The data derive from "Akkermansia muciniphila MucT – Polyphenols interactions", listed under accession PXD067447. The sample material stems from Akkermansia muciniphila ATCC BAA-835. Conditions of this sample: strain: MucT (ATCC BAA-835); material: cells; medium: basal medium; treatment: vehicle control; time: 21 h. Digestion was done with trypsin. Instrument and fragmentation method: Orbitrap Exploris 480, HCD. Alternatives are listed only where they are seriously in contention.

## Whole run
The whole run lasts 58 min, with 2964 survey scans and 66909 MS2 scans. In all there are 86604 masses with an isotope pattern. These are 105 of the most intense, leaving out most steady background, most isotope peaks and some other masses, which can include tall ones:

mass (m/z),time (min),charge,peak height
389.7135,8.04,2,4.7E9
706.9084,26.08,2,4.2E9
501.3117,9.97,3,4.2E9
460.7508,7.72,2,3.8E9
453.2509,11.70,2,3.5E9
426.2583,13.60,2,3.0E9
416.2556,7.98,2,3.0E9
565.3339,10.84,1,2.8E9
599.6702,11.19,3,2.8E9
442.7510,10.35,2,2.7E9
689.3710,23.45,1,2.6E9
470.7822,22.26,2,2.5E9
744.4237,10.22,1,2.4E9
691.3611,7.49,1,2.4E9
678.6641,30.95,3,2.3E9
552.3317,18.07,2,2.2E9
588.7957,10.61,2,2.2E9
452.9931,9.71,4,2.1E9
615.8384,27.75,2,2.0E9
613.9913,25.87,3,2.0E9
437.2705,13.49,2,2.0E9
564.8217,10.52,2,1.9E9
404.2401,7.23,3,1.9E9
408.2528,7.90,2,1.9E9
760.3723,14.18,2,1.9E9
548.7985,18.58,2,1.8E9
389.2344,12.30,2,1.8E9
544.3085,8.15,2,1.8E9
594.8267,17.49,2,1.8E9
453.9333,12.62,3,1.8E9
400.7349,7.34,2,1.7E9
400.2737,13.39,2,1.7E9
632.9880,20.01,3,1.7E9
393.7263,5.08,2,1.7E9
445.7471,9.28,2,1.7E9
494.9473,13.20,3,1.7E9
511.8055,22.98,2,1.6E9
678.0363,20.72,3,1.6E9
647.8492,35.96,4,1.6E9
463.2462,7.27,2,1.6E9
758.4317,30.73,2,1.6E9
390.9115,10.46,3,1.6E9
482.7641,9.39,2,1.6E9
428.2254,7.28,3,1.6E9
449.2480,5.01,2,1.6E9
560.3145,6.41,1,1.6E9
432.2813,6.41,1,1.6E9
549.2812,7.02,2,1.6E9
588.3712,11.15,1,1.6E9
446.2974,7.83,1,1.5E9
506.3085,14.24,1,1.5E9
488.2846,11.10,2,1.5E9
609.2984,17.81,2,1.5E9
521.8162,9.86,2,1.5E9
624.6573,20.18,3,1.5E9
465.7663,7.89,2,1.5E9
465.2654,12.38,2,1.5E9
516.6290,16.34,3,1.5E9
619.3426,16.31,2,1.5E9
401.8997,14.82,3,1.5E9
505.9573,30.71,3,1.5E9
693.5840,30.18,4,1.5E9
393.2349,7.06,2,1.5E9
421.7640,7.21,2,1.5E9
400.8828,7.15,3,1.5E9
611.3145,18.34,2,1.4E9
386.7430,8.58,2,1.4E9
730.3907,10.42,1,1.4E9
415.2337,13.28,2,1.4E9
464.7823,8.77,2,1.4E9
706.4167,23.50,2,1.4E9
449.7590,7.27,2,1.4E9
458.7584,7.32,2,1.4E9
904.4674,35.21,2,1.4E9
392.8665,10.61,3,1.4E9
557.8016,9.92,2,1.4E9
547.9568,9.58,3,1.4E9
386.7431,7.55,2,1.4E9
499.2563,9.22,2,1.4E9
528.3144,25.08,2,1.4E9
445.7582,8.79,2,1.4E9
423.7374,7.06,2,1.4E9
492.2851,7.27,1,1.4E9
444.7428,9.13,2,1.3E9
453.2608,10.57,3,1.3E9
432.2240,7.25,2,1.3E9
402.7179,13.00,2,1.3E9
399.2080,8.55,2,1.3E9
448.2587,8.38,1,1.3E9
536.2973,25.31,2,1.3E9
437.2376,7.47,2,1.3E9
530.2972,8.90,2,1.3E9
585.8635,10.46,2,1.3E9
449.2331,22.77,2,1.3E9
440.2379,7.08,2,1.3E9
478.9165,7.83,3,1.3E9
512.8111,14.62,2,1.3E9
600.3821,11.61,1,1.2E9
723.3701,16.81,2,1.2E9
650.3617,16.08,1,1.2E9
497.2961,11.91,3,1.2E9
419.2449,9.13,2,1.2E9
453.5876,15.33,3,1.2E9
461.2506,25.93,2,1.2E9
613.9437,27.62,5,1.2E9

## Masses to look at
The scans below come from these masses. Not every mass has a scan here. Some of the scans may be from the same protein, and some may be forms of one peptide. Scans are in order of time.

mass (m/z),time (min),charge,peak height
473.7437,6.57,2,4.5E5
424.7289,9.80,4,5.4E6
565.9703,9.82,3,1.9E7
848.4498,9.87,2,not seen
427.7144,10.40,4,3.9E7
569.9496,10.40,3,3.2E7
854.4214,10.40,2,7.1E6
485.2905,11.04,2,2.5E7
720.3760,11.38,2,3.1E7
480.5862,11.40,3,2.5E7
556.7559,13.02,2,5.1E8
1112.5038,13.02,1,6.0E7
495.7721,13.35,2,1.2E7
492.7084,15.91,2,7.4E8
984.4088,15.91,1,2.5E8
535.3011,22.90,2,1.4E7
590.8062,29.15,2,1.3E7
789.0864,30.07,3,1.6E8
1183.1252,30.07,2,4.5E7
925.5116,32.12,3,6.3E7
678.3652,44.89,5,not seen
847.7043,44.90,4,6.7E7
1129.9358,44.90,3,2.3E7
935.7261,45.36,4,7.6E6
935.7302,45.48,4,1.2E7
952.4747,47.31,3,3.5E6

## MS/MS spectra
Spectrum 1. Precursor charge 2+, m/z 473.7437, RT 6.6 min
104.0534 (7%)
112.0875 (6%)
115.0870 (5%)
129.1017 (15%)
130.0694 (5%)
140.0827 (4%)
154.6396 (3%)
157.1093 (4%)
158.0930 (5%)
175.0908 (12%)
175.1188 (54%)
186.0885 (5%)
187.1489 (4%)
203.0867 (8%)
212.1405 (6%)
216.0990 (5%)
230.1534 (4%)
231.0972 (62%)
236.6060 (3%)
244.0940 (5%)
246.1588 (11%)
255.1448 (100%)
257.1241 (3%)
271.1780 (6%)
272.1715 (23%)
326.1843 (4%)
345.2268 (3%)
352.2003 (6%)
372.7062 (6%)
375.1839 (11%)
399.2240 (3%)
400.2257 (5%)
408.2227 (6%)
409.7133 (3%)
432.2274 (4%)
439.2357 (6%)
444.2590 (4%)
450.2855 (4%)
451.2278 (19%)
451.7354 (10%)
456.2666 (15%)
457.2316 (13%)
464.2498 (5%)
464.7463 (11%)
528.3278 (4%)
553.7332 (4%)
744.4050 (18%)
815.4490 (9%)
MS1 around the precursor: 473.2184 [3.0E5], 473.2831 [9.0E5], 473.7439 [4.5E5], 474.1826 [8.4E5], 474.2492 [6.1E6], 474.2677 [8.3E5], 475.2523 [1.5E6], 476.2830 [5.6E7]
Top hit: MASEKQPR
Probability correct: 99%
Protein: DUF4391 domain-containing protein (Amuc_1520, B2ULF4)
Fragment ions:
M immonium: 104.0534
R-17 immonium: 112.0875
y1-18: 157.1093
y1-17: 158.0930
a2: 175.0908
y1: 175.1188
b2: 203.0867
y2-17: 255.1448
y2: 272.1715
y6^2: 372.7062
y7-18^2: 399.2240
y3: 400.2257
y7^2: 408.2227
parent-18^2: 464.7463
y4: 528.3278
y6: 744.4050
y7: 815.4490

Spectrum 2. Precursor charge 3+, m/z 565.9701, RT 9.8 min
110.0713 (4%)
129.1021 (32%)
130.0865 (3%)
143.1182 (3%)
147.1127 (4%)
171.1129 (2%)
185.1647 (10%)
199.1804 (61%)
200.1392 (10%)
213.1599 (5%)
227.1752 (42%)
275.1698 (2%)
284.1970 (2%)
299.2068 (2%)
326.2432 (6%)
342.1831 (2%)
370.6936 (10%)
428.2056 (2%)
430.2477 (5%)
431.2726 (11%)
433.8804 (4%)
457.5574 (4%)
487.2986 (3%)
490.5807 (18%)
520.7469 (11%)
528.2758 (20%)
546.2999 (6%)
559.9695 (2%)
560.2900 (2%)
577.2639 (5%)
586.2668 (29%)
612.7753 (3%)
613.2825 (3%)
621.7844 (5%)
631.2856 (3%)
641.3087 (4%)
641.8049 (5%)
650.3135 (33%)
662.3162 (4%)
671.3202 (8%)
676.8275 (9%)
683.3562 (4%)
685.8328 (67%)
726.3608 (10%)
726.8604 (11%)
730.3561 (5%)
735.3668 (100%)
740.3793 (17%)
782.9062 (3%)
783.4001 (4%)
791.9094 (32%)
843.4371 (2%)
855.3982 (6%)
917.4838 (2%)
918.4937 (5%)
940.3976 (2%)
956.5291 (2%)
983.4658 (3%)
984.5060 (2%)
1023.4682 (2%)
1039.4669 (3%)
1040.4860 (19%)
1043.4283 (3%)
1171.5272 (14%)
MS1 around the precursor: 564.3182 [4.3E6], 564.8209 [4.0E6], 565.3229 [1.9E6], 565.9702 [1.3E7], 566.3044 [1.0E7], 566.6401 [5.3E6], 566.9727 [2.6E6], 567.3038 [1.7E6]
Top hit: ILVAKMGQDGHDRGAK
Probability correct: 99%
Protein: methylmalonyl-CoA mutase (Amuc_1983, B2UNS8)
Fragment ions:
H immonium: 110.0713
y1-18: 129.1021
y1-17: 130.0865
int VA-28: 143.1182
y1: 147.1127
int VA: 171.1129
int LV-28: 185.1647
a2: 199.1804
y2-18: 200.1392
int LV: 213.1599
b2: 227.1752
y3: 275.1698
int LVA: 284.1970
int VAK: 299.2068
b3: 326.2432
y6^2: 342.1831
y7^2: 370.6936
y8^2: 428.2056
int VAKM: 430.2477
y4: 431.2726
y13^3: 457.5574
y14^3: 490.5807
y10^2: 520.7469
y15^3: 528.2758
y5: 546.2999
parent-18^3: 559.9695
parent-17^3: 560.2900
y11-18^2: 577.2639
y11^2: 586.2668
y12-18^2: 641.3087
y12-17^2: 641.8049
y12^2: 650.3135
y13-18^2: 676.8275
y6: 683.3562
y13^2: 685.8328
y14-18^2: 726.3608
y14-17^2: 726.8604
y14^2: 735.3668
y7: 740.3793
y15-18^2: 782.9062
y15-17^2: 783.4001
y15^2: 791.9094
y8: 855.3982
b9: 956.5291
y9: 983.4658
y10-17: 1023.4682
y10: 1040.4860
y11: 1171.5272

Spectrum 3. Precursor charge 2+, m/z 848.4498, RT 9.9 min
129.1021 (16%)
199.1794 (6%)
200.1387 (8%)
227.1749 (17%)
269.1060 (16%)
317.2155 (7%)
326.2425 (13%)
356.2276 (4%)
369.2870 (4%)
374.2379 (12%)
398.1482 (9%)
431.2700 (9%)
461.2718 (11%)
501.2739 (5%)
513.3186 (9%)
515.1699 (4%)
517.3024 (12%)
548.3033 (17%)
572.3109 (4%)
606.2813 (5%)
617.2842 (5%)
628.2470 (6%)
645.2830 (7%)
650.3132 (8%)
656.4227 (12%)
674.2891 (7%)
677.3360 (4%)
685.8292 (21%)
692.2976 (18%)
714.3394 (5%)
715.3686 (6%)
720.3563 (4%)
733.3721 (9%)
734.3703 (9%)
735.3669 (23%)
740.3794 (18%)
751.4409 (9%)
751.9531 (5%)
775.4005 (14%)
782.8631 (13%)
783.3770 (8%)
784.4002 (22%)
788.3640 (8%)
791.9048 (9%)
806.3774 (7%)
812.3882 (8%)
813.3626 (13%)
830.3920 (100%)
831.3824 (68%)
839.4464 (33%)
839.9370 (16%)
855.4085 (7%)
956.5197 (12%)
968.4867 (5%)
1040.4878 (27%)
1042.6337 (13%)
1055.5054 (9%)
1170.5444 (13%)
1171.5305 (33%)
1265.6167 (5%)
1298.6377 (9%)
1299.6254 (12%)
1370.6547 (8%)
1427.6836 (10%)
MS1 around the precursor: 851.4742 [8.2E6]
The same neutral mass as scan 2, at another charge and at about the same time. The peaks in common include that scan's y7, y8, y10, y11, y12^2, y13^2, y14^2 and y15^2.
Top hit: ILVAKMGQDGHDRGAK
Probability correct: 99%
Protein: methylmalonyl-CoA mutase (Amuc_1983, B2UNS8)
Fragment ions:
y1-18: 129.1021
a2: 199.1794
y2-18: 200.1387
b2: 227.1749
b3: 326.2425
y4: 431.2700
y12^2: 650.3132
b6: 656.4227
y13^2: 685.8292
y14^2: 735.3669
y7: 740.3794
b15^2: 775.4005
y15^2: 791.9048
parent-18^2: 839.4464
parent-17^2: 839.9370
y8: 855.4085
b9: 956.5197
y10: 1040.4878
y11: 1171.5305
b12: 1265.6167
y12: 1299.6254
y13: 1370.6547

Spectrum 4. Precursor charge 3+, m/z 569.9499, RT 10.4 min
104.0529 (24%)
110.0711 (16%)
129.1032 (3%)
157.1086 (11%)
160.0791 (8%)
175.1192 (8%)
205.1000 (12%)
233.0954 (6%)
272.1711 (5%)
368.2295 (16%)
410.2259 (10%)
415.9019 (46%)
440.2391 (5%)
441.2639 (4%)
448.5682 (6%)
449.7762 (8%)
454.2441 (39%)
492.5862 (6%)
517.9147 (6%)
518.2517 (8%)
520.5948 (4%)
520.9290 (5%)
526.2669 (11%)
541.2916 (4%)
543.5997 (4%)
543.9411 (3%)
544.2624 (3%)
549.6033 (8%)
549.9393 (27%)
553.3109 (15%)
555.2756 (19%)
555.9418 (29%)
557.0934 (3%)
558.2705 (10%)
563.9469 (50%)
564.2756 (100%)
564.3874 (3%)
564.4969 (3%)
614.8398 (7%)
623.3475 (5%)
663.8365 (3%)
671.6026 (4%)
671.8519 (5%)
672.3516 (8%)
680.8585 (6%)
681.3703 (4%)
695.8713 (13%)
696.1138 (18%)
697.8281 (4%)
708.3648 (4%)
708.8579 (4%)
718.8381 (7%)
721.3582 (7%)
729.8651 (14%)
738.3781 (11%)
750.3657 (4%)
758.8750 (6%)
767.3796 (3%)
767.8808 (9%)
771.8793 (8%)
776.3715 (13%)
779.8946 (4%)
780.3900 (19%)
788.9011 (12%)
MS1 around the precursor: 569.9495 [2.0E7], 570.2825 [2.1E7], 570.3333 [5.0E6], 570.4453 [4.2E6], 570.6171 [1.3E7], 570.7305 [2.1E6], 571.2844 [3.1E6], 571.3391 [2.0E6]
Top hit: MTDDFAERTGRRPR
Probability correct: 99%
Protein: methylmalonyl-CoA mutase (Amuc_1983, B2UNS8)
Fragment ions:
M immonium: 104.0529
y1-18: 157.1086
y1: 175.1192
a2: 205.1000
b2: 233.0954
y2: 272.1711
y7-17^2: 441.2639
y7^2: 449.7762
y11^3: 454.2441
y12^3: 492.5862
y13^3: 526.2669
parent-18^3: 563.9469
parent-17^3: 564.2756
y10-17^2: 614.8398
y10^2: 623.3475
y11-18^2: 671.8519
y11-17^2: 672.3516
y11^2: 680.8585
b12^2: 718.8381
y12-17^2: 729.8651
y12^2: 738.3781
y13-18^2: 779.8946
y13-17^2: 780.3900
y13^2: 788.9011

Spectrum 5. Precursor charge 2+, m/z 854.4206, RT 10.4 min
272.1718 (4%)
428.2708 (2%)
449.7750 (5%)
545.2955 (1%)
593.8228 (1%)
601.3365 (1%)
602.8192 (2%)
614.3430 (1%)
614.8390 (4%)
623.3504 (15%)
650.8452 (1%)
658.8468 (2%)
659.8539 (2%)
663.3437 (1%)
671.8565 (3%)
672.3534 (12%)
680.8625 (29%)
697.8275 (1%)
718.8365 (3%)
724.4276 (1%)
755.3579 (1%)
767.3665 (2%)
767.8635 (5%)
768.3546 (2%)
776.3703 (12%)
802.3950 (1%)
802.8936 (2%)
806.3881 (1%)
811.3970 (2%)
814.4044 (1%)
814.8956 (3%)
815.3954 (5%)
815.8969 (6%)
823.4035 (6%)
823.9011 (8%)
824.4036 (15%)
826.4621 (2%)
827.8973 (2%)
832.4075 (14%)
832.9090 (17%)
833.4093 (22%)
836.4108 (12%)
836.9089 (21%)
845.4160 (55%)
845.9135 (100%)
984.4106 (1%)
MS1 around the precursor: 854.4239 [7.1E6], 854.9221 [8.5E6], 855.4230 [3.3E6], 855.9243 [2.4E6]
Same neutral mass as scan 4, in a different charge state and at about the same time. Recurring here: that scan's b12^2, y2, y7^2, y10^2 and y11^2.
Top hit: MTDDFAERTGRRPR
Probability correct: 90%
Protein: methylmalonyl-CoA mutase (Amuc_1983, B2UNS8)
Fragment ions:
y2: 272.1718
y3: 428.2708
y7^2: 449.7750
y10-18^2: 614.3430
y10-17^2: 614.8390
y10^2: 623.3504
y11-18^2: 671.8565
y11-17^2: 672.3534
y11^2: 680.8625
b12^2: 718.8365
y6-18: 724.4276
b13^2: 767.3665
parent-18^2: 845.4160
parent-17^2: 845.9135

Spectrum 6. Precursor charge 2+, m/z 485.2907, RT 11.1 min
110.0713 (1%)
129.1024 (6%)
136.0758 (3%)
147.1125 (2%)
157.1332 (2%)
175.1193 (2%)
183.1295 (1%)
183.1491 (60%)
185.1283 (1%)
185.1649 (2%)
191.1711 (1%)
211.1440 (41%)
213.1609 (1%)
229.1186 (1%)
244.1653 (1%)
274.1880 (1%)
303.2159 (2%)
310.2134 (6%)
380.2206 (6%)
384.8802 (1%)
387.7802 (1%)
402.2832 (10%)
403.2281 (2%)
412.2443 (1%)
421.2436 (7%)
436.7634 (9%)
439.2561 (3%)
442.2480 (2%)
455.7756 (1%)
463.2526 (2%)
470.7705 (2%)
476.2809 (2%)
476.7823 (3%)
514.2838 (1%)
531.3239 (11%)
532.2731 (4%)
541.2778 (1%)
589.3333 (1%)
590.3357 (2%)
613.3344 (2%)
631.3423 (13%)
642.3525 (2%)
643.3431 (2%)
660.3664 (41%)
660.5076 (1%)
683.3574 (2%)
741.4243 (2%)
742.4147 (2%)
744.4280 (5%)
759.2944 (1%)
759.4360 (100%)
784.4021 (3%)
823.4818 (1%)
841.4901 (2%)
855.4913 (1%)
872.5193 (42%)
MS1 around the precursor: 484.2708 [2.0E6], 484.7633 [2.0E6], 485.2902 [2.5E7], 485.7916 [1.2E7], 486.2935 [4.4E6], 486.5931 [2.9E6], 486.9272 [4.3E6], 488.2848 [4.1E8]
Top hit: PLVEEVRK
Probability correct: 99%
Protein: methylmalonyl-CoA mutase (Amuc_1983, B2UNS8)
Fragment ions:
y1-18: 129.1024
y1: 147.1125
a2: 183.1491
int LV-28: 185.1649
b2: 211.1440
int LV: 213.1609
int VE: 229.1186
y2: 303.2159
b3: 310.2134
y6^2: 380.2206
y3: 402.2832
b7-18^2: 403.2281
b4-18: 421.2436
y7^2: 436.7634
b4: 439.2561
parent-18^2: 476.2809
parent-17^2: 476.7823
y4: 531.3239
y5-18: 642.3525
y5-17: 643.3431
y5: 660.3664
y6-18: 741.4243
y6-17: 742.4147
y6: 759.4360
y7-17: 855.4913
y7: 872.5193

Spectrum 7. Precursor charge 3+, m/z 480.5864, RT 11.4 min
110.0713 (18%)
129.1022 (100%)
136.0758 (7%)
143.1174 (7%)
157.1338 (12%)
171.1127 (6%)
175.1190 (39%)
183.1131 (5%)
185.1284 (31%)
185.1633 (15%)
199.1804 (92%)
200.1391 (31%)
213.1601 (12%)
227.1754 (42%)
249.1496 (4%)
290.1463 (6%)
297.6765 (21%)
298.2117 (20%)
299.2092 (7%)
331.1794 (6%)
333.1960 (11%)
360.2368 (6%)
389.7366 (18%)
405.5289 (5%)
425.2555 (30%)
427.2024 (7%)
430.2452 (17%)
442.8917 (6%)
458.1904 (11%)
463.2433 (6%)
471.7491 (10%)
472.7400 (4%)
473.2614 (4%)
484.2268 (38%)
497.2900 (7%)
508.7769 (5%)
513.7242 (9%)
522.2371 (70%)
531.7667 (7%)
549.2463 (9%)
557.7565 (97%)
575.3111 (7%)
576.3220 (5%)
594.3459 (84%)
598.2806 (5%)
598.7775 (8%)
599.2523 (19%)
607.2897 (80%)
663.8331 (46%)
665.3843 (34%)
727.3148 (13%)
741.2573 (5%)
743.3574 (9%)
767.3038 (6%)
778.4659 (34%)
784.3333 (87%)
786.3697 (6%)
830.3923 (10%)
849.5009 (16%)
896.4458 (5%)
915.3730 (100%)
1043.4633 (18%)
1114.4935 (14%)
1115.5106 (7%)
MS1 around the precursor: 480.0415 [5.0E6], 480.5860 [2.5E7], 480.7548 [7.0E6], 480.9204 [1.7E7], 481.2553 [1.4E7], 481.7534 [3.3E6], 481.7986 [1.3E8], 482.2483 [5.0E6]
Against scan 3, the neutral mass is about 256.15 Da lighter. The peaks in common include scan 3's b2. Shifted by that mass: that scan's y4 to 175.1190 (y1 here), y7 to 484.2268 (y4 here), y8 to 599.2523 (y5 here), y10 to 784.3333 (y7 here), y11 to 915.3730 (y8 here).
Top hit: ILVAKMGQDGHDR
Probability correct: 99%
Protein: methylmalonyl-CoA mutase (Amuc_1983, B2UNS8)
Fragment ions:
H immonium: 110.0713
int VA-28: 143.1174
int VA: 171.1127
y1: 175.1190
int LV-28: 185.1633
a2: 199.1804
int AK: 200.1391
int LV: 213.1601
b2: 227.1754
y2: 290.1463
int VAK: 299.2092
int AKM: 331.1794
y3: 427.2024
int VAKM: 430.2452
y12^3: 442.8917
y8^2: 458.1904
y4: 484.2268
y9-17^2: 513.7242
y9^2: 522.2371
y10-17^2: 549.2463
y10^2: 557.7565
y11-18^2: 598.2806
y11-17^2: 598.7775
y5: 599.2523
y11^2: 607.2897
y12^2: 663.8331
y6: 727.3148
y7-17: 767.3038
y7: 784.3333
y8: 915.3730
y9: 1043.4633

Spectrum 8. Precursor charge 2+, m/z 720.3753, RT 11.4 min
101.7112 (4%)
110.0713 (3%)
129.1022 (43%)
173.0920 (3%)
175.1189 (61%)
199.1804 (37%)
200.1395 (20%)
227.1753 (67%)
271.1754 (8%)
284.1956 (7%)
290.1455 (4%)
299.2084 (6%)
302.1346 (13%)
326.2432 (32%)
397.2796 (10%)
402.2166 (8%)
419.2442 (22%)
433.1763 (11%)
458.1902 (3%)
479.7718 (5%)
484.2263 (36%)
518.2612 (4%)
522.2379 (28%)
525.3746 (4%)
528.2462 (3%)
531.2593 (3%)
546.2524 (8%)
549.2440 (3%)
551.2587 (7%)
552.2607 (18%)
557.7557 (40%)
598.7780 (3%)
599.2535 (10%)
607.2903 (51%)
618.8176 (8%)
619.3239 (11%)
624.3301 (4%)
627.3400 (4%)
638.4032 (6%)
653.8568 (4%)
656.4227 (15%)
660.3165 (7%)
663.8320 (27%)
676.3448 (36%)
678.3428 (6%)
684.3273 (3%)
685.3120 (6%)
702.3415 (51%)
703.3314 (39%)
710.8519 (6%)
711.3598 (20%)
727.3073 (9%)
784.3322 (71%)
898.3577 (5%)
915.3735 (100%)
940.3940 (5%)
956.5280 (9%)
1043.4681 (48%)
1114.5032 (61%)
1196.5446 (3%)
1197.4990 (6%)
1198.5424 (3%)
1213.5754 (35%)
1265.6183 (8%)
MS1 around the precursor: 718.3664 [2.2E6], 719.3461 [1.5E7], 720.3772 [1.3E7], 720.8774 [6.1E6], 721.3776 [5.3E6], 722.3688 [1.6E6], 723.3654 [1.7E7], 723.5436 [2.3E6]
The same neutral mass as scan 7, in a different charge state and at about the same time. The peaks in common include scan 7's y7, y8, y8^2, y9, y9^2, y10^2, y11^2 and y12^2.
Top hit: ILVAKMGQDGHDR
Probability correct: 99%
Protein: methylmalonyl-CoA mutase (Amuc_1983, B2UNS8)
Fragment ions:
H immonium: 110.0713
y1: 175.1189
a2: 199.1804
int AK: 200.1395
b2: 227.1753
int LVA: 284.1956
y2: 290.1455
int VAK: 299.2084
b3: 326.2432
b4: 397.2796
y8^2: 458.1902
y4: 484.2263
y9^2: 522.2379
b5: 525.3746
y10-17^2: 549.2440
y10^2: 557.7557
y11-17^2: 598.7780
y5: 599.2535
y11^2: 607.2903
b6-18: 638.4032
y12^2: 663.8320
y6: 727.3073
y7: 784.3322
y8: 915.3735
b9: 956.5280
y9: 1043.4681
y10: 1114.5032
y11-17: 1196.5446
y11: 1213.5754
b12: 1265.6183

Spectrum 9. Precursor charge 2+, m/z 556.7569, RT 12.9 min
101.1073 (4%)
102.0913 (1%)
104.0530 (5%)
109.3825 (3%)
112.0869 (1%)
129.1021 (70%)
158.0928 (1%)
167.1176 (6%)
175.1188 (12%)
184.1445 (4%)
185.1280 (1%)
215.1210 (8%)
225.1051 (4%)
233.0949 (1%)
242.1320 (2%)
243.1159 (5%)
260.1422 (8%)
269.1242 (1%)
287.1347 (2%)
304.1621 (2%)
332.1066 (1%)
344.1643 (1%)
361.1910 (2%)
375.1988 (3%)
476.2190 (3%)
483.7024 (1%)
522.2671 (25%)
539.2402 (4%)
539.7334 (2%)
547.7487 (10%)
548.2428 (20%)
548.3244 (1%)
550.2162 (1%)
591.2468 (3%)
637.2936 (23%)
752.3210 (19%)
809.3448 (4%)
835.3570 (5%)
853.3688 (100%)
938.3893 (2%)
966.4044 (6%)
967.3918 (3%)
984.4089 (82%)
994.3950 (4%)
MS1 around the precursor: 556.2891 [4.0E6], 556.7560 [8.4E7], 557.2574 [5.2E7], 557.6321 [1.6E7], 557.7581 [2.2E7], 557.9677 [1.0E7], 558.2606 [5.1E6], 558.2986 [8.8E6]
Top hit: KMTDDFAER
Probability correct: 99%
Protein: methylmalonyl-CoA mutase (Amuc_1983, B2UNS8)
Fragment ions:
a1: 101.1073
M immonium: 104.0530
R-17 immonium: 112.0869
y1-17: 158.0928
y1: 175.1188
int MT: 233.0949
b2-18: 242.1320
b2-17: 243.1159
b2: 260.1422
y2-17: 287.1347
y2: 304.1621
int TDD: 332.1066
b3-17: 344.1643
b3: 361.1910
y3: 375.1988
b4: 476.2190
y8-18^2: 483.7024
y4: 522.2671
parent-18^2: 547.7487
parent-17^2: 548.2428
b5: 591.2468
y5: 637.2936
y6: 752.3210
b7: 809.3448
y7-18: 835.3570
y7: 853.3688
b8: 938.3893
y8-18: 966.4044
y8-17: 967.3918
y8: 984.4089

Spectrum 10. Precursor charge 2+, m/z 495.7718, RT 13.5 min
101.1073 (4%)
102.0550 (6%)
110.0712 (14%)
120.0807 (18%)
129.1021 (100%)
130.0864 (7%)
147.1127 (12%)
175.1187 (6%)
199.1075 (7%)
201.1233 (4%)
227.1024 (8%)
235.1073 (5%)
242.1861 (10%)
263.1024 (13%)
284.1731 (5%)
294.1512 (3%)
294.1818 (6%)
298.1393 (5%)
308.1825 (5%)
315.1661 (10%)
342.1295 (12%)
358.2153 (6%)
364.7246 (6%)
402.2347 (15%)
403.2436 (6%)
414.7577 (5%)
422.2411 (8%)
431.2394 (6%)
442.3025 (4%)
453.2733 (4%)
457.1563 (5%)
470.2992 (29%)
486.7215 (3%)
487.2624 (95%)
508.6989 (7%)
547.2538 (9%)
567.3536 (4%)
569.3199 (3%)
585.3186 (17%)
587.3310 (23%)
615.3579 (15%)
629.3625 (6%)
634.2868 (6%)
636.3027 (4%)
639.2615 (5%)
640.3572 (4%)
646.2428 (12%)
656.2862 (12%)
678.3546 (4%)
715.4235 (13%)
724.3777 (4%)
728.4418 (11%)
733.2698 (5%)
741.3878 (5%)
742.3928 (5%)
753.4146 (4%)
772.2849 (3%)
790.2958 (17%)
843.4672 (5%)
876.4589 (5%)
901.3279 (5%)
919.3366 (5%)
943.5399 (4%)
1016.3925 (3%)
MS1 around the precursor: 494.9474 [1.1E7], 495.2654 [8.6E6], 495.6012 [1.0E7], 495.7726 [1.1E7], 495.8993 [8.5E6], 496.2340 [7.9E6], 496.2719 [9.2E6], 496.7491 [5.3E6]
Top hit: FDLKPSQR
Probability correct: 99%
Protein: DUF4391 domain-containing protein (Amuc_1520, B2ULF4)
Fragment ions:
K immonium: 101.1073
F immonium: 120.0807
y1: 175.1187
a2: 235.1073
b2: 263.1024
y5^2: 308.1825
y6^2: 364.7246
y7^2: 422.2411
y4: 487.2624
y5: 615.3579
y6: 728.4418
y7: 843.4672
Probably co-isolated: KADPEDIKGVHFK, charge 3, m/z 495.27; its peaks: y1 147.1127, y2 294.1818, b3 315.1661, y3 431.2394, y5 587.3310, b6 656.2862, y6 715.4235, y8 943.5399

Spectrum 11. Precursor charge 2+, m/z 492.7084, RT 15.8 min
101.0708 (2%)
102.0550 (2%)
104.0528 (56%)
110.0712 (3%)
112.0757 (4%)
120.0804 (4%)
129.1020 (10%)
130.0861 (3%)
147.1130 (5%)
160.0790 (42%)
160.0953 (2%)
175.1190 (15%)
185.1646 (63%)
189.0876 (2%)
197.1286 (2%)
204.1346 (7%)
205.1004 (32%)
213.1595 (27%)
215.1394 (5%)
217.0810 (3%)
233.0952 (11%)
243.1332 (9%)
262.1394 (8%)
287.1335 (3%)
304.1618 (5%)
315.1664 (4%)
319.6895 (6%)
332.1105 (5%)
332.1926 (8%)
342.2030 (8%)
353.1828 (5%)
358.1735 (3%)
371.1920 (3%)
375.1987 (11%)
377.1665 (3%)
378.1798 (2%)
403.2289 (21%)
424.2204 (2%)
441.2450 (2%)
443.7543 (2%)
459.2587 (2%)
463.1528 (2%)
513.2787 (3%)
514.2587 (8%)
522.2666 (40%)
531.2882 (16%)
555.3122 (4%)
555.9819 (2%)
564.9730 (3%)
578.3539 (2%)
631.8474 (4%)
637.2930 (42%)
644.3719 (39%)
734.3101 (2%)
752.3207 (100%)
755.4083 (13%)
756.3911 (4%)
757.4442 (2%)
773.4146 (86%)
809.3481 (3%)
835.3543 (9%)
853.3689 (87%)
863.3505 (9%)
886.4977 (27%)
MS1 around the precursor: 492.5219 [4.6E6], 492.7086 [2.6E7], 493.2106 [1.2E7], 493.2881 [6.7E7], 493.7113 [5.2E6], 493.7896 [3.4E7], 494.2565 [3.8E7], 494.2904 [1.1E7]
Against scan 9, the neutral mass is about 128.10 Da lighter. Recurring here: that scan's y1, y2, y3, y4, y5, y6 and y7. Moved by the same mass: that scan's b3 to 233.0952 (b2 here), b5 to 463.1528 (b4 here).
Top hit: MTDDFAER
Probability correct: 99%
Protein: methylmalonyl-CoA mutase (Amuc_1983, B2UNS8)
Fragment ions:
E immonium: 102.0550
M immonium: 104.0528
F immonium: 120.0804
y1: 175.1190
int TD-28: 189.0876
a2: 205.1004
int TD: 217.0810
b2: 233.0952
y2-17: 287.1335
y2: 304.1618
int TDD: 332.1105
y3-17: 358.1735
y3: 375.1987
b4: 463.1528
y4: 522.2666
y5: 637.2930
y6-18: 734.3101
y6: 752.3207
y7-18: 835.3543
y7: 853.3689
Probably co-isolated: VLELQAQGK, charge 2, m/z 493.29; its peaks: y1 147.1130, y2 204.1346, b2 213.1595, y3 332.1926, b3 342.2030, y4 403.2289, y5 531.2882, y6 644.3719, y7 773.4146, y8 886.4977

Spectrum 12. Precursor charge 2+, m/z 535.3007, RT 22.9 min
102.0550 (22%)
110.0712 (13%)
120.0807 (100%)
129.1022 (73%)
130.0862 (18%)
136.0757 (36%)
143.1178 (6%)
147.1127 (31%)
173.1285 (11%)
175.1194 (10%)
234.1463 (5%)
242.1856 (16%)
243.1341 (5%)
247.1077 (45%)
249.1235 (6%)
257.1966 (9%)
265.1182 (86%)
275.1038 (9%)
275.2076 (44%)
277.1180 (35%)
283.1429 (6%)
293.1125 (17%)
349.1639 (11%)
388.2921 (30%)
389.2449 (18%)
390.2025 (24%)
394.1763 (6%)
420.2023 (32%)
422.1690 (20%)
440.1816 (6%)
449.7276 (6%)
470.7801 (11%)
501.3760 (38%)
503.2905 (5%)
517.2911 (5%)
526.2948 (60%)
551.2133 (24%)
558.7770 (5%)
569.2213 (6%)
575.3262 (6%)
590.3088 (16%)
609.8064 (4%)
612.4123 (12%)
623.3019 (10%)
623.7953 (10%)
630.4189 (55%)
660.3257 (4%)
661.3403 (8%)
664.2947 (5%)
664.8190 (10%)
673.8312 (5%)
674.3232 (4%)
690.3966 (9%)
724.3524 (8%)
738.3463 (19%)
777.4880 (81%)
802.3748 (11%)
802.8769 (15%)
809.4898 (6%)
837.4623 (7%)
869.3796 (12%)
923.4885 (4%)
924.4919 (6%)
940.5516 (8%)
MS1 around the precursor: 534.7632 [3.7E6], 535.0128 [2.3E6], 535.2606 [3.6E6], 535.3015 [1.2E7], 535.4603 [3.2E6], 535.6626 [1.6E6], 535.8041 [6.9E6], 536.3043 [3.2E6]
Top hit: EYFEIIKK
Probability correct: 99%
Protein: DUF4391 domain-containing protein (Amuc_1520, B2ULF4)
Fragment ions:
a1: 102.0550
F immonium: 120.0807
y1-18: 129.1022
y1-17: 130.0862
Y immonium: 136.0757
y1: 147.1127
int IK: 242.1856
int EI: 243.1341
int FE-28: 249.1235
y2-18: 257.1966
a2: 265.1182
b2-18: 275.1038
y2: 275.2076
int FE: 277.1180
b2: 293.1125
y3: 388.2921
y6^2: 389.2449
int FEI: 390.2025
b3-18: 422.1690
b3: 440.1816
y7^2: 470.7801
y4: 501.3760
int FEII: 503.2905
parent-18^2: 526.2948
b4-18: 551.2133
b4: 569.2213
y5-18: 612.4123
y5: 630.4189
b5-18: 664.2947
y6: 777.4880
b7: 923.4885
y7: 940.5516

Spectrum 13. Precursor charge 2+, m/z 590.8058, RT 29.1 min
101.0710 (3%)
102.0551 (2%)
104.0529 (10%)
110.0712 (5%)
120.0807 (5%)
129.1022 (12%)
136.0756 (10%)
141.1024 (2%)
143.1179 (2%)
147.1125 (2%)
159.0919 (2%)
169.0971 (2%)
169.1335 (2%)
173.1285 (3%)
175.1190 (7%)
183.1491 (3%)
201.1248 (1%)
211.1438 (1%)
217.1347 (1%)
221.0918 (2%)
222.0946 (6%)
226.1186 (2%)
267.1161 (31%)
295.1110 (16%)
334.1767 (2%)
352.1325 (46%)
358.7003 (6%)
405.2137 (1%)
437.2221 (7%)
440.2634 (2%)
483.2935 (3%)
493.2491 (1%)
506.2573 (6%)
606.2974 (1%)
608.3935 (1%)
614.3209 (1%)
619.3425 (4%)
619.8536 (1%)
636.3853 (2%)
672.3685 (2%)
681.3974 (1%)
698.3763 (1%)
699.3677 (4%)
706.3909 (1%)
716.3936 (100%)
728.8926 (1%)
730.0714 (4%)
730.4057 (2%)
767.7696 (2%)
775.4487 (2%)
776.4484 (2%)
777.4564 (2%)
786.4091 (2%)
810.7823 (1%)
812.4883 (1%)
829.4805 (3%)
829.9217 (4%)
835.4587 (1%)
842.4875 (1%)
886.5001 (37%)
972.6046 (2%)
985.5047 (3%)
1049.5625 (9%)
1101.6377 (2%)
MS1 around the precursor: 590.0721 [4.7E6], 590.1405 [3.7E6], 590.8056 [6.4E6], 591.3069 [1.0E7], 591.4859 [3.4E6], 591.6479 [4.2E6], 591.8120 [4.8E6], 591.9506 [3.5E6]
Top hit: MYGLPITTER
Probability correct: 99%
Protein: DUF4391 domain-containing protein (Amuc_1520, B2ULF4)
Fragment ions:
E immonium: 102.0551
M immonium: 104.0529
Y immonium: 136.0756
y1: 175.1190
int LP-28: 183.1491
int LP: 211.1438
int YG: 221.0918
a2: 267.1161
b2: 295.1110
int YGL: 334.1767
b3: 352.1325
y6^2: 358.7003
y3: 405.2137
y4: 506.2573
y5: 619.3425
y6-18: 698.3763
y6-17: 699.3677
y6: 716.3936
y7: 829.4805
y8: 886.5001
y9: 1049.5625

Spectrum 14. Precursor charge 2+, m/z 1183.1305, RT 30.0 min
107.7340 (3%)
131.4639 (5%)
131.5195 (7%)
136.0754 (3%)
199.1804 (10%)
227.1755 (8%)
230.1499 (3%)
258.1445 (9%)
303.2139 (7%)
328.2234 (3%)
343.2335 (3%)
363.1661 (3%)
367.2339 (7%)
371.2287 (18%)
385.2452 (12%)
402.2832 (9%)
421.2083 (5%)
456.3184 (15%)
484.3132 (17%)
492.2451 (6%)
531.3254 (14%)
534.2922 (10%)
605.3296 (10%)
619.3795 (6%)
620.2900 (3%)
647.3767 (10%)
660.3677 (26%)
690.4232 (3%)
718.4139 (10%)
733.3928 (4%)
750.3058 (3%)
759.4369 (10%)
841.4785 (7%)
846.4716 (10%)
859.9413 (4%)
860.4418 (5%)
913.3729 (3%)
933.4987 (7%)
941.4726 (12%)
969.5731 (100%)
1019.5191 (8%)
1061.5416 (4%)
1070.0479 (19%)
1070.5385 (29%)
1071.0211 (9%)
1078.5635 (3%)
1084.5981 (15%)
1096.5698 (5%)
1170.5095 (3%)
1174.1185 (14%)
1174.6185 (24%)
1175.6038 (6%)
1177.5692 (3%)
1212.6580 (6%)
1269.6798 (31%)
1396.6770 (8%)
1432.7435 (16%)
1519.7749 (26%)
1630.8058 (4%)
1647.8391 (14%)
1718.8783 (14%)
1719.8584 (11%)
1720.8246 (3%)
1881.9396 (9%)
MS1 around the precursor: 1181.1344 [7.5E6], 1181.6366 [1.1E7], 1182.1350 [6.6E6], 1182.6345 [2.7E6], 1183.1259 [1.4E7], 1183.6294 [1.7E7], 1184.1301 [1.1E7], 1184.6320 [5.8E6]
Relative to scan 6, this peptide measures about 1395.68 Da heavier. The peaks in common include scan 6's y2, y3, y4, y5 and y6.
Top hit: LITGVYAQSYGQDPLVEEVRK
Probability correct: 99%
Protein: methylmalonyl-CoA mutase (Amuc_1983, B2UNS8)
Fragment ions:
Y immonium: 136.0754
a2: 199.1804
b2: 227.1755
int TGV: 258.1445
y2: 303.2139
b3: 328.2234
int YAQ: 363.1661
b4-18: 367.2339
int ITGV: 371.2287
b4: 385.2452
y3: 402.2832
int TGVY: 421.2083
a5: 456.3184
b5: 484.3132
y4: 531.3254
a6: 619.3795
b6: 647.3767
y5: 660.3677
a7: 690.4232
b7: 718.4139
y6: 759.4369
b8: 846.4716
y15^2: 859.9413
y15^2 iso1: 860.4418
b9: 933.4987
y16^2: 941.4726
y8: 969.5731
y18^2: 1019.5191
y19^2: 1070.0479
b10-18: 1078.5635
y9: 1084.5981
b10: 1096.5698
parent-18^2: 1174.1185
parent-17^2: 1174.6185
y10: 1212.6580
y11: 1269.6798
b13: 1396.6770
y12: 1432.7435
y13: 1519.7749
y14-17: 1630.8058
y14: 1647.8391
y15: 1718.8783
y16: 1881.9396

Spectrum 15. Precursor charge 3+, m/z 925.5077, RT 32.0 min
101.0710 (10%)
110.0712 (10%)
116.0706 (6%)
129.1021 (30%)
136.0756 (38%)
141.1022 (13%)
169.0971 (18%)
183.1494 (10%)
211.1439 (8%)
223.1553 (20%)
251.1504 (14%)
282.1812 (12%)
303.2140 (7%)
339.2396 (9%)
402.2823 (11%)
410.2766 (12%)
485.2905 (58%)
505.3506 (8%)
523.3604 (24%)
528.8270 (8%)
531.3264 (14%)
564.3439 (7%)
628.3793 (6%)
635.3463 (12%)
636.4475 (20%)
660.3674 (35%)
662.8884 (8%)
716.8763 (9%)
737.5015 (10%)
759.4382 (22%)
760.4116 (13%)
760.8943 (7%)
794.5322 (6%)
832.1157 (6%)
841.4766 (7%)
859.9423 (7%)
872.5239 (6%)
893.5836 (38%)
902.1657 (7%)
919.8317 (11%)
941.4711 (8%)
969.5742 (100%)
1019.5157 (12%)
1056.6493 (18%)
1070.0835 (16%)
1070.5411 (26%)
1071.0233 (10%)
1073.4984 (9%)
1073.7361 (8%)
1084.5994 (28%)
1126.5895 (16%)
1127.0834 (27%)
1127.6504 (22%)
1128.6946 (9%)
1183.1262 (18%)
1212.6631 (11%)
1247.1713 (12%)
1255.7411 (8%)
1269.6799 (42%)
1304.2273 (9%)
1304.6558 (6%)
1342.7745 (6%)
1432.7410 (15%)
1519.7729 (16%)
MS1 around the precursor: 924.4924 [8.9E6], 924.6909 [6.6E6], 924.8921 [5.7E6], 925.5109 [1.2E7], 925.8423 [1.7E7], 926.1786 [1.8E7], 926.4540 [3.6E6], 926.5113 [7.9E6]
Against scan 14, this peptide measures about 409.25 Da heavier. Shared peaks include that scan's y9, y10, y11, y12, y13, y15^2, y16^2 and y18^2. Moved by the same mass: that scan's b5 to 893.5836 (b9 here), b6 to 1056.6493 (b10 here), b8 to 1255.7411 (b12 here), b9 to 1342.7745 (b13 here).
Top hit: APIKLITGVYAQSYGQDPLVEEVRK
Probability correct: 99%
Protein: methylmalonyl-CoA mutase (Amuc_1983, B2UNS8)
Fragment ions:
Q immonium: 101.0710
y1-18: 129.1021
Y immonium: 136.0756
a2: 141.1022
b2: 169.0971
int PI-28: 183.1494
int PI: 211.1439
b3: 282.1812
y2: 303.2140
int PIK: 339.2396
y3: 402.2823
b4: 410.2766
y8^2: 485.2905
b5-18: 505.3506
b5: 523.3604
b10^2: 528.8270
y4: 531.3264
b11^2: 564.3439
b12^2: 628.3793
y11^2: 635.3463
b6: 636.4475
y5: 660.3674
b13-18^2: 662.8884
y12^2: 716.8763
y6: 759.4382
y15^2: 859.9423
y7: 872.5239
b9: 893.5836
parent-17^3: 919.8317
y16^2: 941.4711
y8: 969.5742
y18^2: 1019.5157
b10: 1056.6493
y9: 1084.5994
y20^2: 1126.5895
y20^2 iso1: 1127.0834
y21^2: 1183.1262
y10: 1212.6631
y22^2: 1247.1713
b12: 1255.7411
y11: 1269.6799
b13: 1342.7745
y12: 1432.7410
y13: 1519.7729

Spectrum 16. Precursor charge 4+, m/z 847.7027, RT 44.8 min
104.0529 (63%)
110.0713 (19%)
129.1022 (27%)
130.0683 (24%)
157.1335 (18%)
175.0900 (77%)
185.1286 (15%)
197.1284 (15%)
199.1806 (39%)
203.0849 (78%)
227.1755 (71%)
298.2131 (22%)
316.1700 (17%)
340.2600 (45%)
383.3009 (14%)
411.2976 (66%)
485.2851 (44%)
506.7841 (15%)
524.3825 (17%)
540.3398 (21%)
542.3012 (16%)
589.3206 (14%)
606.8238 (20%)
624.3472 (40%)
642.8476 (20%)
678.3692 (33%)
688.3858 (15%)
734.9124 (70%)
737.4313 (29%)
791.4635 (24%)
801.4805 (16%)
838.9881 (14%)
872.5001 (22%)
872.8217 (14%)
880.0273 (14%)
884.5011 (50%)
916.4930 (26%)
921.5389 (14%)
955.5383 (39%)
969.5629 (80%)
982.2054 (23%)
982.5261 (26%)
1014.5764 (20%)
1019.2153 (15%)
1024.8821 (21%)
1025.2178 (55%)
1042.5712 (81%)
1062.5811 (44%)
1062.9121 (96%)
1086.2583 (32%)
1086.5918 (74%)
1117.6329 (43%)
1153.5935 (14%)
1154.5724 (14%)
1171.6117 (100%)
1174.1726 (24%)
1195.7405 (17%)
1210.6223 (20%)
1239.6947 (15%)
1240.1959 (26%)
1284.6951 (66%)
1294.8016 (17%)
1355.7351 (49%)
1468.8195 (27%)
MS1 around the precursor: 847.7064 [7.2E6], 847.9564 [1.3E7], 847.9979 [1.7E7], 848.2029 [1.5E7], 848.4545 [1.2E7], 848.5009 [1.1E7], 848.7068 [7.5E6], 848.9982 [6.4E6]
Top hit: MAIENDVHMIGMSSLAAGHKVLLPALVEELAK
Probability correct: 90%
Protein: methylmalonyl-CoA mutase (Amuc_1983, B2UNS8)
Fragment ions:
M immonium: 104.0529
H immonium: 110.0713
y1-18: 129.1022
a2: 175.0900
b2: 203.0849
b3: 316.1700
y9^2: 485.2851
y5: 589.3206
y6: 688.3858
y7: 801.4805
y8: 872.5001
y17^2: 880.0273
y9: 969.5629
y29^3: 1024.8821
y29^3 iso1: 1025.2178
y30^3: 1062.5811
y30^3 iso1: 1062.9121
y31^3: 1086.2583
y31^3 iso1: 1086.5918
y22^2: 1117.6329
b22^2: 1153.5935
y23^2: 1174.1726
y11: 1195.7405
y24^2: 1239.6947
y24^2 iso1: 1240.1959
y12: 1294.8016
Probably co-isolated: ILLALESAFLSAYRK, charge 2, m/z 848.00; its peaks: b2 227.1755, b3 340.2600, b4 411.2976, b5 524.3825, y5 624.3472, y6 737.4313, y7 884.5011, y8 955.5383, y9 1042.5712, y10 1171.6117, y11 1284.6951, y12 1355.7351, y13 1468.8195

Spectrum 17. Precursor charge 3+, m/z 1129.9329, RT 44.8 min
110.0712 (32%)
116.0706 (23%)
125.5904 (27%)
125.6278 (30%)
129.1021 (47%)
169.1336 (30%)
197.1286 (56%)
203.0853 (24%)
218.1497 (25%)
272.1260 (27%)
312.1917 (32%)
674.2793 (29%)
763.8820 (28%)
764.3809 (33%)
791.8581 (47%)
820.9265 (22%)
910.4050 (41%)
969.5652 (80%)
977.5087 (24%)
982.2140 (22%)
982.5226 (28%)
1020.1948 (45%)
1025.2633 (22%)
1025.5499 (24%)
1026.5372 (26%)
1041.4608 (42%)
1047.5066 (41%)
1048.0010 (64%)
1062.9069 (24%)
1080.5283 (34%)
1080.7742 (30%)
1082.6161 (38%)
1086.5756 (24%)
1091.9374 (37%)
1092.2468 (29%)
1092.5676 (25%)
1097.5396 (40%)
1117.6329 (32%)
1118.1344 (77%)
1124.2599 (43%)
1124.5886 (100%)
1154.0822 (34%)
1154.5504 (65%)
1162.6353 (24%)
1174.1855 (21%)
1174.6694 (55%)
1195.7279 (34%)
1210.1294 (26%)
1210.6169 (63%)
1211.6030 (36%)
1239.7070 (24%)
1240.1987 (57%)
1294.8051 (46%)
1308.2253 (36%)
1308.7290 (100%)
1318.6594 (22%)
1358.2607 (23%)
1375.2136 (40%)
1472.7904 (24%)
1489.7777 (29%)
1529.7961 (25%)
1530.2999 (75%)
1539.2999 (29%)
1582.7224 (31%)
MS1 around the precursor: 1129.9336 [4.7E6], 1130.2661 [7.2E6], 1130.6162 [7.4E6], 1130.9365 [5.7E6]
Same neutral mass as scan 16, at another charge and at about the same time. The peaks in common include that scan's b2, y9, y11, y12, y22^2, y23^2 and y24^2.
Top hit: MAIENDVHMIGMSSLAAGHKVLLPALVEELAK
Probability correct: 90%
Protein: methylmalonyl-CoA mutase (Amuc_1983, B2UNS8)
Fragment ions:
H immonium: 110.0712
y1-18: 129.1021
b2: 203.0853
y2: 218.1497
b6: 674.2793
b8: 910.4050
y9: 969.5652
b9: 1041.4608
b20^2: 1047.5066
b20^2 iso1: 1048.0010
y22^2: 1117.6329
y22^2 iso1: 1118.1344
parent-17^3: 1124.2599
parent-17^3 iso1: 1124.5886
b10: 1154.5504
y23^2: 1174.1855
y11: 1195.7279
b23^2: 1210.1294
y24^2: 1239.7070
y24^2 iso1: 1240.1987
y12: 1294.8051
y25^2: 1308.2253
y25^2 iso1: 1308.7290

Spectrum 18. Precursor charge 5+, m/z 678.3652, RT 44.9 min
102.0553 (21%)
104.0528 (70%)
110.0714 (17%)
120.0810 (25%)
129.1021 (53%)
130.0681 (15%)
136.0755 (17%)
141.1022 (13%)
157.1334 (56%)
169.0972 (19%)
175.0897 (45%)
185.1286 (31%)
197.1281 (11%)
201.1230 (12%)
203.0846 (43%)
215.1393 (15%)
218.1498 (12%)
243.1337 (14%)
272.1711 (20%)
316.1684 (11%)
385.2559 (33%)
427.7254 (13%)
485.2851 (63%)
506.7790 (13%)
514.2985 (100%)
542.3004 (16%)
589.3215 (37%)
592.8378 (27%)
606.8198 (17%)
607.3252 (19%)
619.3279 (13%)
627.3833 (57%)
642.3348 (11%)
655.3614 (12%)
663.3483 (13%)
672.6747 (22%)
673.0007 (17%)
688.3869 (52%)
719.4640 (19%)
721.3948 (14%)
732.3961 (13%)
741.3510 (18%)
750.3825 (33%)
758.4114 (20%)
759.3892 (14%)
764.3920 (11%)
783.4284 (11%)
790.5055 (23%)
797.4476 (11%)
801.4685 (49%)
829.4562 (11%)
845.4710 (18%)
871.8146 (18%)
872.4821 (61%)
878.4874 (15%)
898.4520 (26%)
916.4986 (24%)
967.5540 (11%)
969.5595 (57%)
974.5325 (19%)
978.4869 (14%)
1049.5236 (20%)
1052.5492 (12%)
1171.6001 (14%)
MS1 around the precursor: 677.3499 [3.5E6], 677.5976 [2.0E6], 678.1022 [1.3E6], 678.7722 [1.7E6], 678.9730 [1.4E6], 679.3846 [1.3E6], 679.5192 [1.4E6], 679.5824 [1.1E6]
The same neutral mass as scan 16, at another charge and at about the same time. Shared peaks include that scan's b2, b3, y5, y6, y7, y9 and y9^2.
Top hit: MAIENDVHMIGMSSLAAGHKVLLPALVEELAK
Probability correct: 90%
Protein: methylmalonyl-CoA mutase (Amuc_1983, B2UNS8)
Fragment ions:
E immonium: 102.0553
M immonium: 104.0528
H immonium: 110.0714
y1-18: 129.1021
a2: 175.0897
y2-17: 201.1230
b2: 203.0846
y2: 218.1498
b3: 316.1684
y9^2: 485.2851
y5: 589.3215
y6: 688.3869
y7: 801.4685
y25^3: 872.4821
y9: 969.5595
Probably co-isolated: SRGDLETLLADLSAGMKEK, charge 3, m/z 678.69; its peaks: y6 663.3483, y7 750.3825, y9 978.4869, y10 1049.5236, b11 1171.6001

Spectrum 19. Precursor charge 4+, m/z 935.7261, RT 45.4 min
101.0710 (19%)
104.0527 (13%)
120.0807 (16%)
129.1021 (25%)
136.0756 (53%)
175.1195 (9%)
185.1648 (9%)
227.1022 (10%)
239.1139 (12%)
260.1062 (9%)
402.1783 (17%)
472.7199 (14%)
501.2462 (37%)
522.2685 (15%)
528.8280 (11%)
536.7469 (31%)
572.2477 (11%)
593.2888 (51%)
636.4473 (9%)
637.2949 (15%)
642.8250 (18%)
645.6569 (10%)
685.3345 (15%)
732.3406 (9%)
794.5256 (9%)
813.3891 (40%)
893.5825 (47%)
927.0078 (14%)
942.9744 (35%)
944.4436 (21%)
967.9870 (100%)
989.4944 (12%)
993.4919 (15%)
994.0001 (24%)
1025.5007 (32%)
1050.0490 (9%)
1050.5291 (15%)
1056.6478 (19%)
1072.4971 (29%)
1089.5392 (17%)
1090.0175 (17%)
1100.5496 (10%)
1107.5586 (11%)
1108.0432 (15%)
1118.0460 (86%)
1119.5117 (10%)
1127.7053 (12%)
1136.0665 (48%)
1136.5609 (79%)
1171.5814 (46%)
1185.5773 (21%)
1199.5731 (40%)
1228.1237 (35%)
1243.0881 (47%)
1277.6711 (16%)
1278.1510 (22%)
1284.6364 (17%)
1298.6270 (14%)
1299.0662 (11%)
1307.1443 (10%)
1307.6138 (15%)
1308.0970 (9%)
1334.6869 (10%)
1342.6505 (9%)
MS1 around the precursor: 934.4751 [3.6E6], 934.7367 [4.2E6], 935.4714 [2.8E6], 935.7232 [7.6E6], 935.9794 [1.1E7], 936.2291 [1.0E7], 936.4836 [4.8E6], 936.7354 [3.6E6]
Relative to scan 15, the neutral mass is about 965.37 Da heavier. Shared peaks include scan 15's b6, b9, b10 and b10^2. Shifted by that mass, divided by the ion's charge: scan 15's y8^2 to 967.9870 (y16^2 here), y11^2 to 1118.0460 (y19^2 here), y12^2 to 1199.5731 (y20^2 here), y15^2 to 1342.6505 (y23^2 here).
Top hit: APIKLITGVYAQSYGQDPLVEEVRKMTDDFAER
Probability correct: 90%
Protein: methylmalonyl-CoA mutase (Amuc_1983, B2UNS8)
Fragment ions:
Q immonium: 101.0710
M immonium: 104.0527
F immonium: 120.0807
Y immonium: 136.0756
y1: 175.1195
y4: 522.2685
b10^2: 528.8280
b6: 636.4473
y5: 637.2949
y16^3: 645.6569
y13^2: 813.3891
b9: 893.5825
y16^2: 967.9870
y17^2: 1025.5007
b10: 1056.6478
y18^2: 1089.5392
y19^2: 1118.0460
y20^2: 1199.5731
y21^2: 1243.0881
y23^2: 1342.6505
Probably co-isolated: THYVPSQMQLVIAGDITPEQGKAWVEKYFGSMK, charge 4, m/z 935.47; its peaks: b2 239.1139, b3 402.1783, b4 501.2462, b6 685.3345, y6 732.3406, b9 1072.4971, b10 1185.5773, b11 1284.6364

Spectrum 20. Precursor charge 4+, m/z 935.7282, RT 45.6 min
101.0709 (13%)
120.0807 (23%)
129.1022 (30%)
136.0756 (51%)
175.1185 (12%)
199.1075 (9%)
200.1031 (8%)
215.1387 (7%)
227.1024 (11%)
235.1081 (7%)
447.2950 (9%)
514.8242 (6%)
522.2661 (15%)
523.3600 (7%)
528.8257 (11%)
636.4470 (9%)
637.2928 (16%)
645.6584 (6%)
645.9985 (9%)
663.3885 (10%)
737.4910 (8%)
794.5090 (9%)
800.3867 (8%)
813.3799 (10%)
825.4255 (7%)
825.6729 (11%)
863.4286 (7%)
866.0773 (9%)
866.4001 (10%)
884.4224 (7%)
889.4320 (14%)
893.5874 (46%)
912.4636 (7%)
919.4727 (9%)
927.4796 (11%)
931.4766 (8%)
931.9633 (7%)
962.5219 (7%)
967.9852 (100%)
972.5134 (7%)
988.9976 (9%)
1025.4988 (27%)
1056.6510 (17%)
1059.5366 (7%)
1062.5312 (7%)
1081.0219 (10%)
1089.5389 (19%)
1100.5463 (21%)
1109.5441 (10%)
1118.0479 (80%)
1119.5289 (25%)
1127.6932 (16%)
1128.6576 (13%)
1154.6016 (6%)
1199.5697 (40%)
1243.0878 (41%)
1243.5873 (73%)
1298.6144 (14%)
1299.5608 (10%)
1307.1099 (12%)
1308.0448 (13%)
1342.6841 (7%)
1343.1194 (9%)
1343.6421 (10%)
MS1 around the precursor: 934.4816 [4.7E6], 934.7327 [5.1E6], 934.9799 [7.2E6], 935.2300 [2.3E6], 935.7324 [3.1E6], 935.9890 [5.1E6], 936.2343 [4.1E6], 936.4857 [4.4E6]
Same precursor as scan 19 and at about the same time. Recurring here: that scan's y13^2, y16^2, y16^3, y17^2, y18^2, y19^2, y20^2 and y21^2.
Top hit: APIKLITGVYAQSYGQDPLVEEVRKMTDDFAER
Probability correct: 99%
Protein: methylmalonyl-CoA mutase (Amuc_1983, B2UNS8)
Fragment ions:
Q immonium: 101.0709
F immonium: 120.0807
Y immonium: 136.0756
y1: 175.1185
int AQ: 200.1031
int IT: 215.1387
int YA: 235.1081
b9^2: 447.2950
y4: 522.2661
b5: 523.3600
b10^2: 528.8257
b6: 636.4470
y5: 637.2928
y16^3: 645.6584
y16^3 iso1: 645.9985
b7: 737.4910
b8: 794.5090
y13^2: 813.3799
b9: 893.5874
parent-17^4: 931.4766
y16^2: 967.9852
y17^2: 1025.4988
b10: 1056.6510
y18-17^2: 1081.0219
y18^2: 1089.5389
y19^2: 1118.0479
b11: 1127.6932
y20^2: 1199.5697
y21^2: 1243.0878
y21^2 iso1: 1243.5873
y22-17^2: 1298.6144
y22^2: 1307.1099

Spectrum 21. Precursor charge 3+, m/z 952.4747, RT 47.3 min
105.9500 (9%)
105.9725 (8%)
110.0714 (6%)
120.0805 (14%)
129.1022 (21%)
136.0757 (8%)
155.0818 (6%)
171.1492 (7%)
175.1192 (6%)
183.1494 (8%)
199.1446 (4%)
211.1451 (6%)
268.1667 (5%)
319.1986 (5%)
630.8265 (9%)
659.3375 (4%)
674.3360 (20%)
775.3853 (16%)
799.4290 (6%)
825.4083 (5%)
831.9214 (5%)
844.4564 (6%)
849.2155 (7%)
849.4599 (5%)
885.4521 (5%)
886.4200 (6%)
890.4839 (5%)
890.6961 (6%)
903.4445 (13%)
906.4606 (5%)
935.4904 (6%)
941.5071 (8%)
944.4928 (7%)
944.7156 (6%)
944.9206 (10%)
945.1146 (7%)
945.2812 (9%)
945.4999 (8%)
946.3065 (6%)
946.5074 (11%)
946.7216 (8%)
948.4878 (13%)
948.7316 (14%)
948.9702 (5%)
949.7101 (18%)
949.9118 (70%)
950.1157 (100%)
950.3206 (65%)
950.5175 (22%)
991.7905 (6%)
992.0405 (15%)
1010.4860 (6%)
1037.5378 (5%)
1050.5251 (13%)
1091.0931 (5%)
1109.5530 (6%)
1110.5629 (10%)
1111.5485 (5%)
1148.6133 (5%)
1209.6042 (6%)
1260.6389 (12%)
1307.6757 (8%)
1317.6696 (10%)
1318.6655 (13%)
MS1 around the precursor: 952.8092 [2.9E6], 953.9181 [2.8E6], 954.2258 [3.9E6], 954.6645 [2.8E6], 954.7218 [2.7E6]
Top hit: VVSSAYADLGFDVDVGPLFQTPEETAK
Probability correct: 90%
Protein: methylmalonyl-CoA mutase (Amuc_1983, B2UNS8)
Fragment ions:
F immonium: 120.0805
y1-18: 129.1022
Y immonium: 136.0757
a2: 171.1492
b2: 199.1446
b3-18: 268.1667
y3: 319.1986
y11^2: 630.8265
y12^2: 659.3375
y6: 674.3360
y7: 775.3853
y8-17: 886.4200
y8: 903.4445
b9: 906.4606
y9: 1050.5251
b11: 1110.5629
y11: 1260.6389
y12: 1317.6696
y12 iso1: 1318.6655

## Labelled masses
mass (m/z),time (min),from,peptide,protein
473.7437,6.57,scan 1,MASEKQPR,DUF4391 domain-containing protein (B2ULF4)
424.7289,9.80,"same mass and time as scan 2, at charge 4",ILVAKMGQDGHDRGAK,methylmalonyl-CoA mutase (B2UNS8)
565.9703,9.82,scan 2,ILVAKMGQDGHDRGAK,methylmalonyl-CoA mutase (B2UNS8)
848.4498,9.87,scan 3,ILVAKMGQDGHDRGAK,methylmalonyl-CoA mutase (B2UNS8)
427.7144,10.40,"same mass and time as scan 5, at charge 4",MTDDFAERTGRRPR,methylmalonyl-CoA mutase (B2UNS8)
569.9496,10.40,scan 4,MTDDFAERTGRRPR,methylmalonyl-CoA mutase (B2UNS8)
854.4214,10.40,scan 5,MTDDFAERTGRRPR,methylmalonyl-CoA mutase (B2UNS8)
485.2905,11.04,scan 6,PLVEEVRK,methylmalonyl-CoA mutase (B2UNS8)
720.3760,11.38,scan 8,ILVAKMGQDGHDR,methylmalonyl-CoA mutase (B2UNS8)
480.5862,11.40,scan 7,ILVAKMGQDGHDR,methylmalonyl-CoA mutase (B2UNS8)
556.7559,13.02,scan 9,KMTDDFAER,methylmalonyl-CoA mutase (B2UNS8)
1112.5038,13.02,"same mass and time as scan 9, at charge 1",KMTDDFAER,methylmalonyl-CoA mutase (B2UNS8)
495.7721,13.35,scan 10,FDLKPSQR,DUF4391 domain-containing protein (B2ULF4)
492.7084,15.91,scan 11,MTDDFAER,methylmalonyl-CoA mutase (B2UNS8)
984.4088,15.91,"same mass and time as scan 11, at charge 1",MTDDFAER,methylmalonyl-CoA mutase (B2UNS8)
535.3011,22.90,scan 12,EYFEIIKK,DUF4391 domain-containing protein (B2ULF4)
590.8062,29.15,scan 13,MYGLPITTER,DUF4391 domain-containing protein (B2ULF4)
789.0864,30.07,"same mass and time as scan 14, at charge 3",LITGVYAQSYGQDPLVEEVRK,methylmalonyl-CoA mutase (B2UNS8)
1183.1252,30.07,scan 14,LITGVYAQSYGQDPLVEEVRK,methylmalonyl-CoA mutase (B2UNS8)
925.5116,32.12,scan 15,APIKLITGVYAQSYGQDPLVEEVRK,methylmalonyl-CoA mutase (B2UNS8)
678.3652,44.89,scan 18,MAIENDVHMIGMSSLAAGHKVLLPALVEELAK,methylmalonyl-CoA mutase (B2UNS8)
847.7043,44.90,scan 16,MAIENDVHMIGMSSLAAGHKVLLPALVEELAK,methylmalonyl-CoA mutase (B2UNS8)
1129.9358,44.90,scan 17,MAIENDVHMIGMSSLAAGHKVLLPALVEELAK,methylmalonyl-CoA mutase (B2UNS8)
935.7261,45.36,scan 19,APIKLITGVYAQSYGQDPLVEEVRKMTDDFAER,methylmalonyl-CoA mutase (B2UNS8)
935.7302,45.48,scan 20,APIKLITGVYAQSYGQDPLVEEVRKMTDDFAER,methylmalonyl-CoA mutase (B2UNS8)
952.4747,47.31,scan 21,VVSSAYADLGFDVDVGPLFQTPEETAK,methylmalonyl-CoA mutase (B2UNS8)

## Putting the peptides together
- Scans 1, 10, 12 and 13: 4 peptides of DUF4391 domain-containing protein (Amuc_1520, B2ULF4). These scans cover residues 1-10, 23-30, 177-184 and 188-195 of its 200 residues.
- Scans 2, 3, 4, 5, 6, 7, 8, 9, 11, 14, 15, 16, 17, 18, 19, 20 and 21: 11 peptides of methylmalonyl-CoA mutase (Amuc_1983, B2UNS8). These scans cover residues 547-660 of its 714 residues.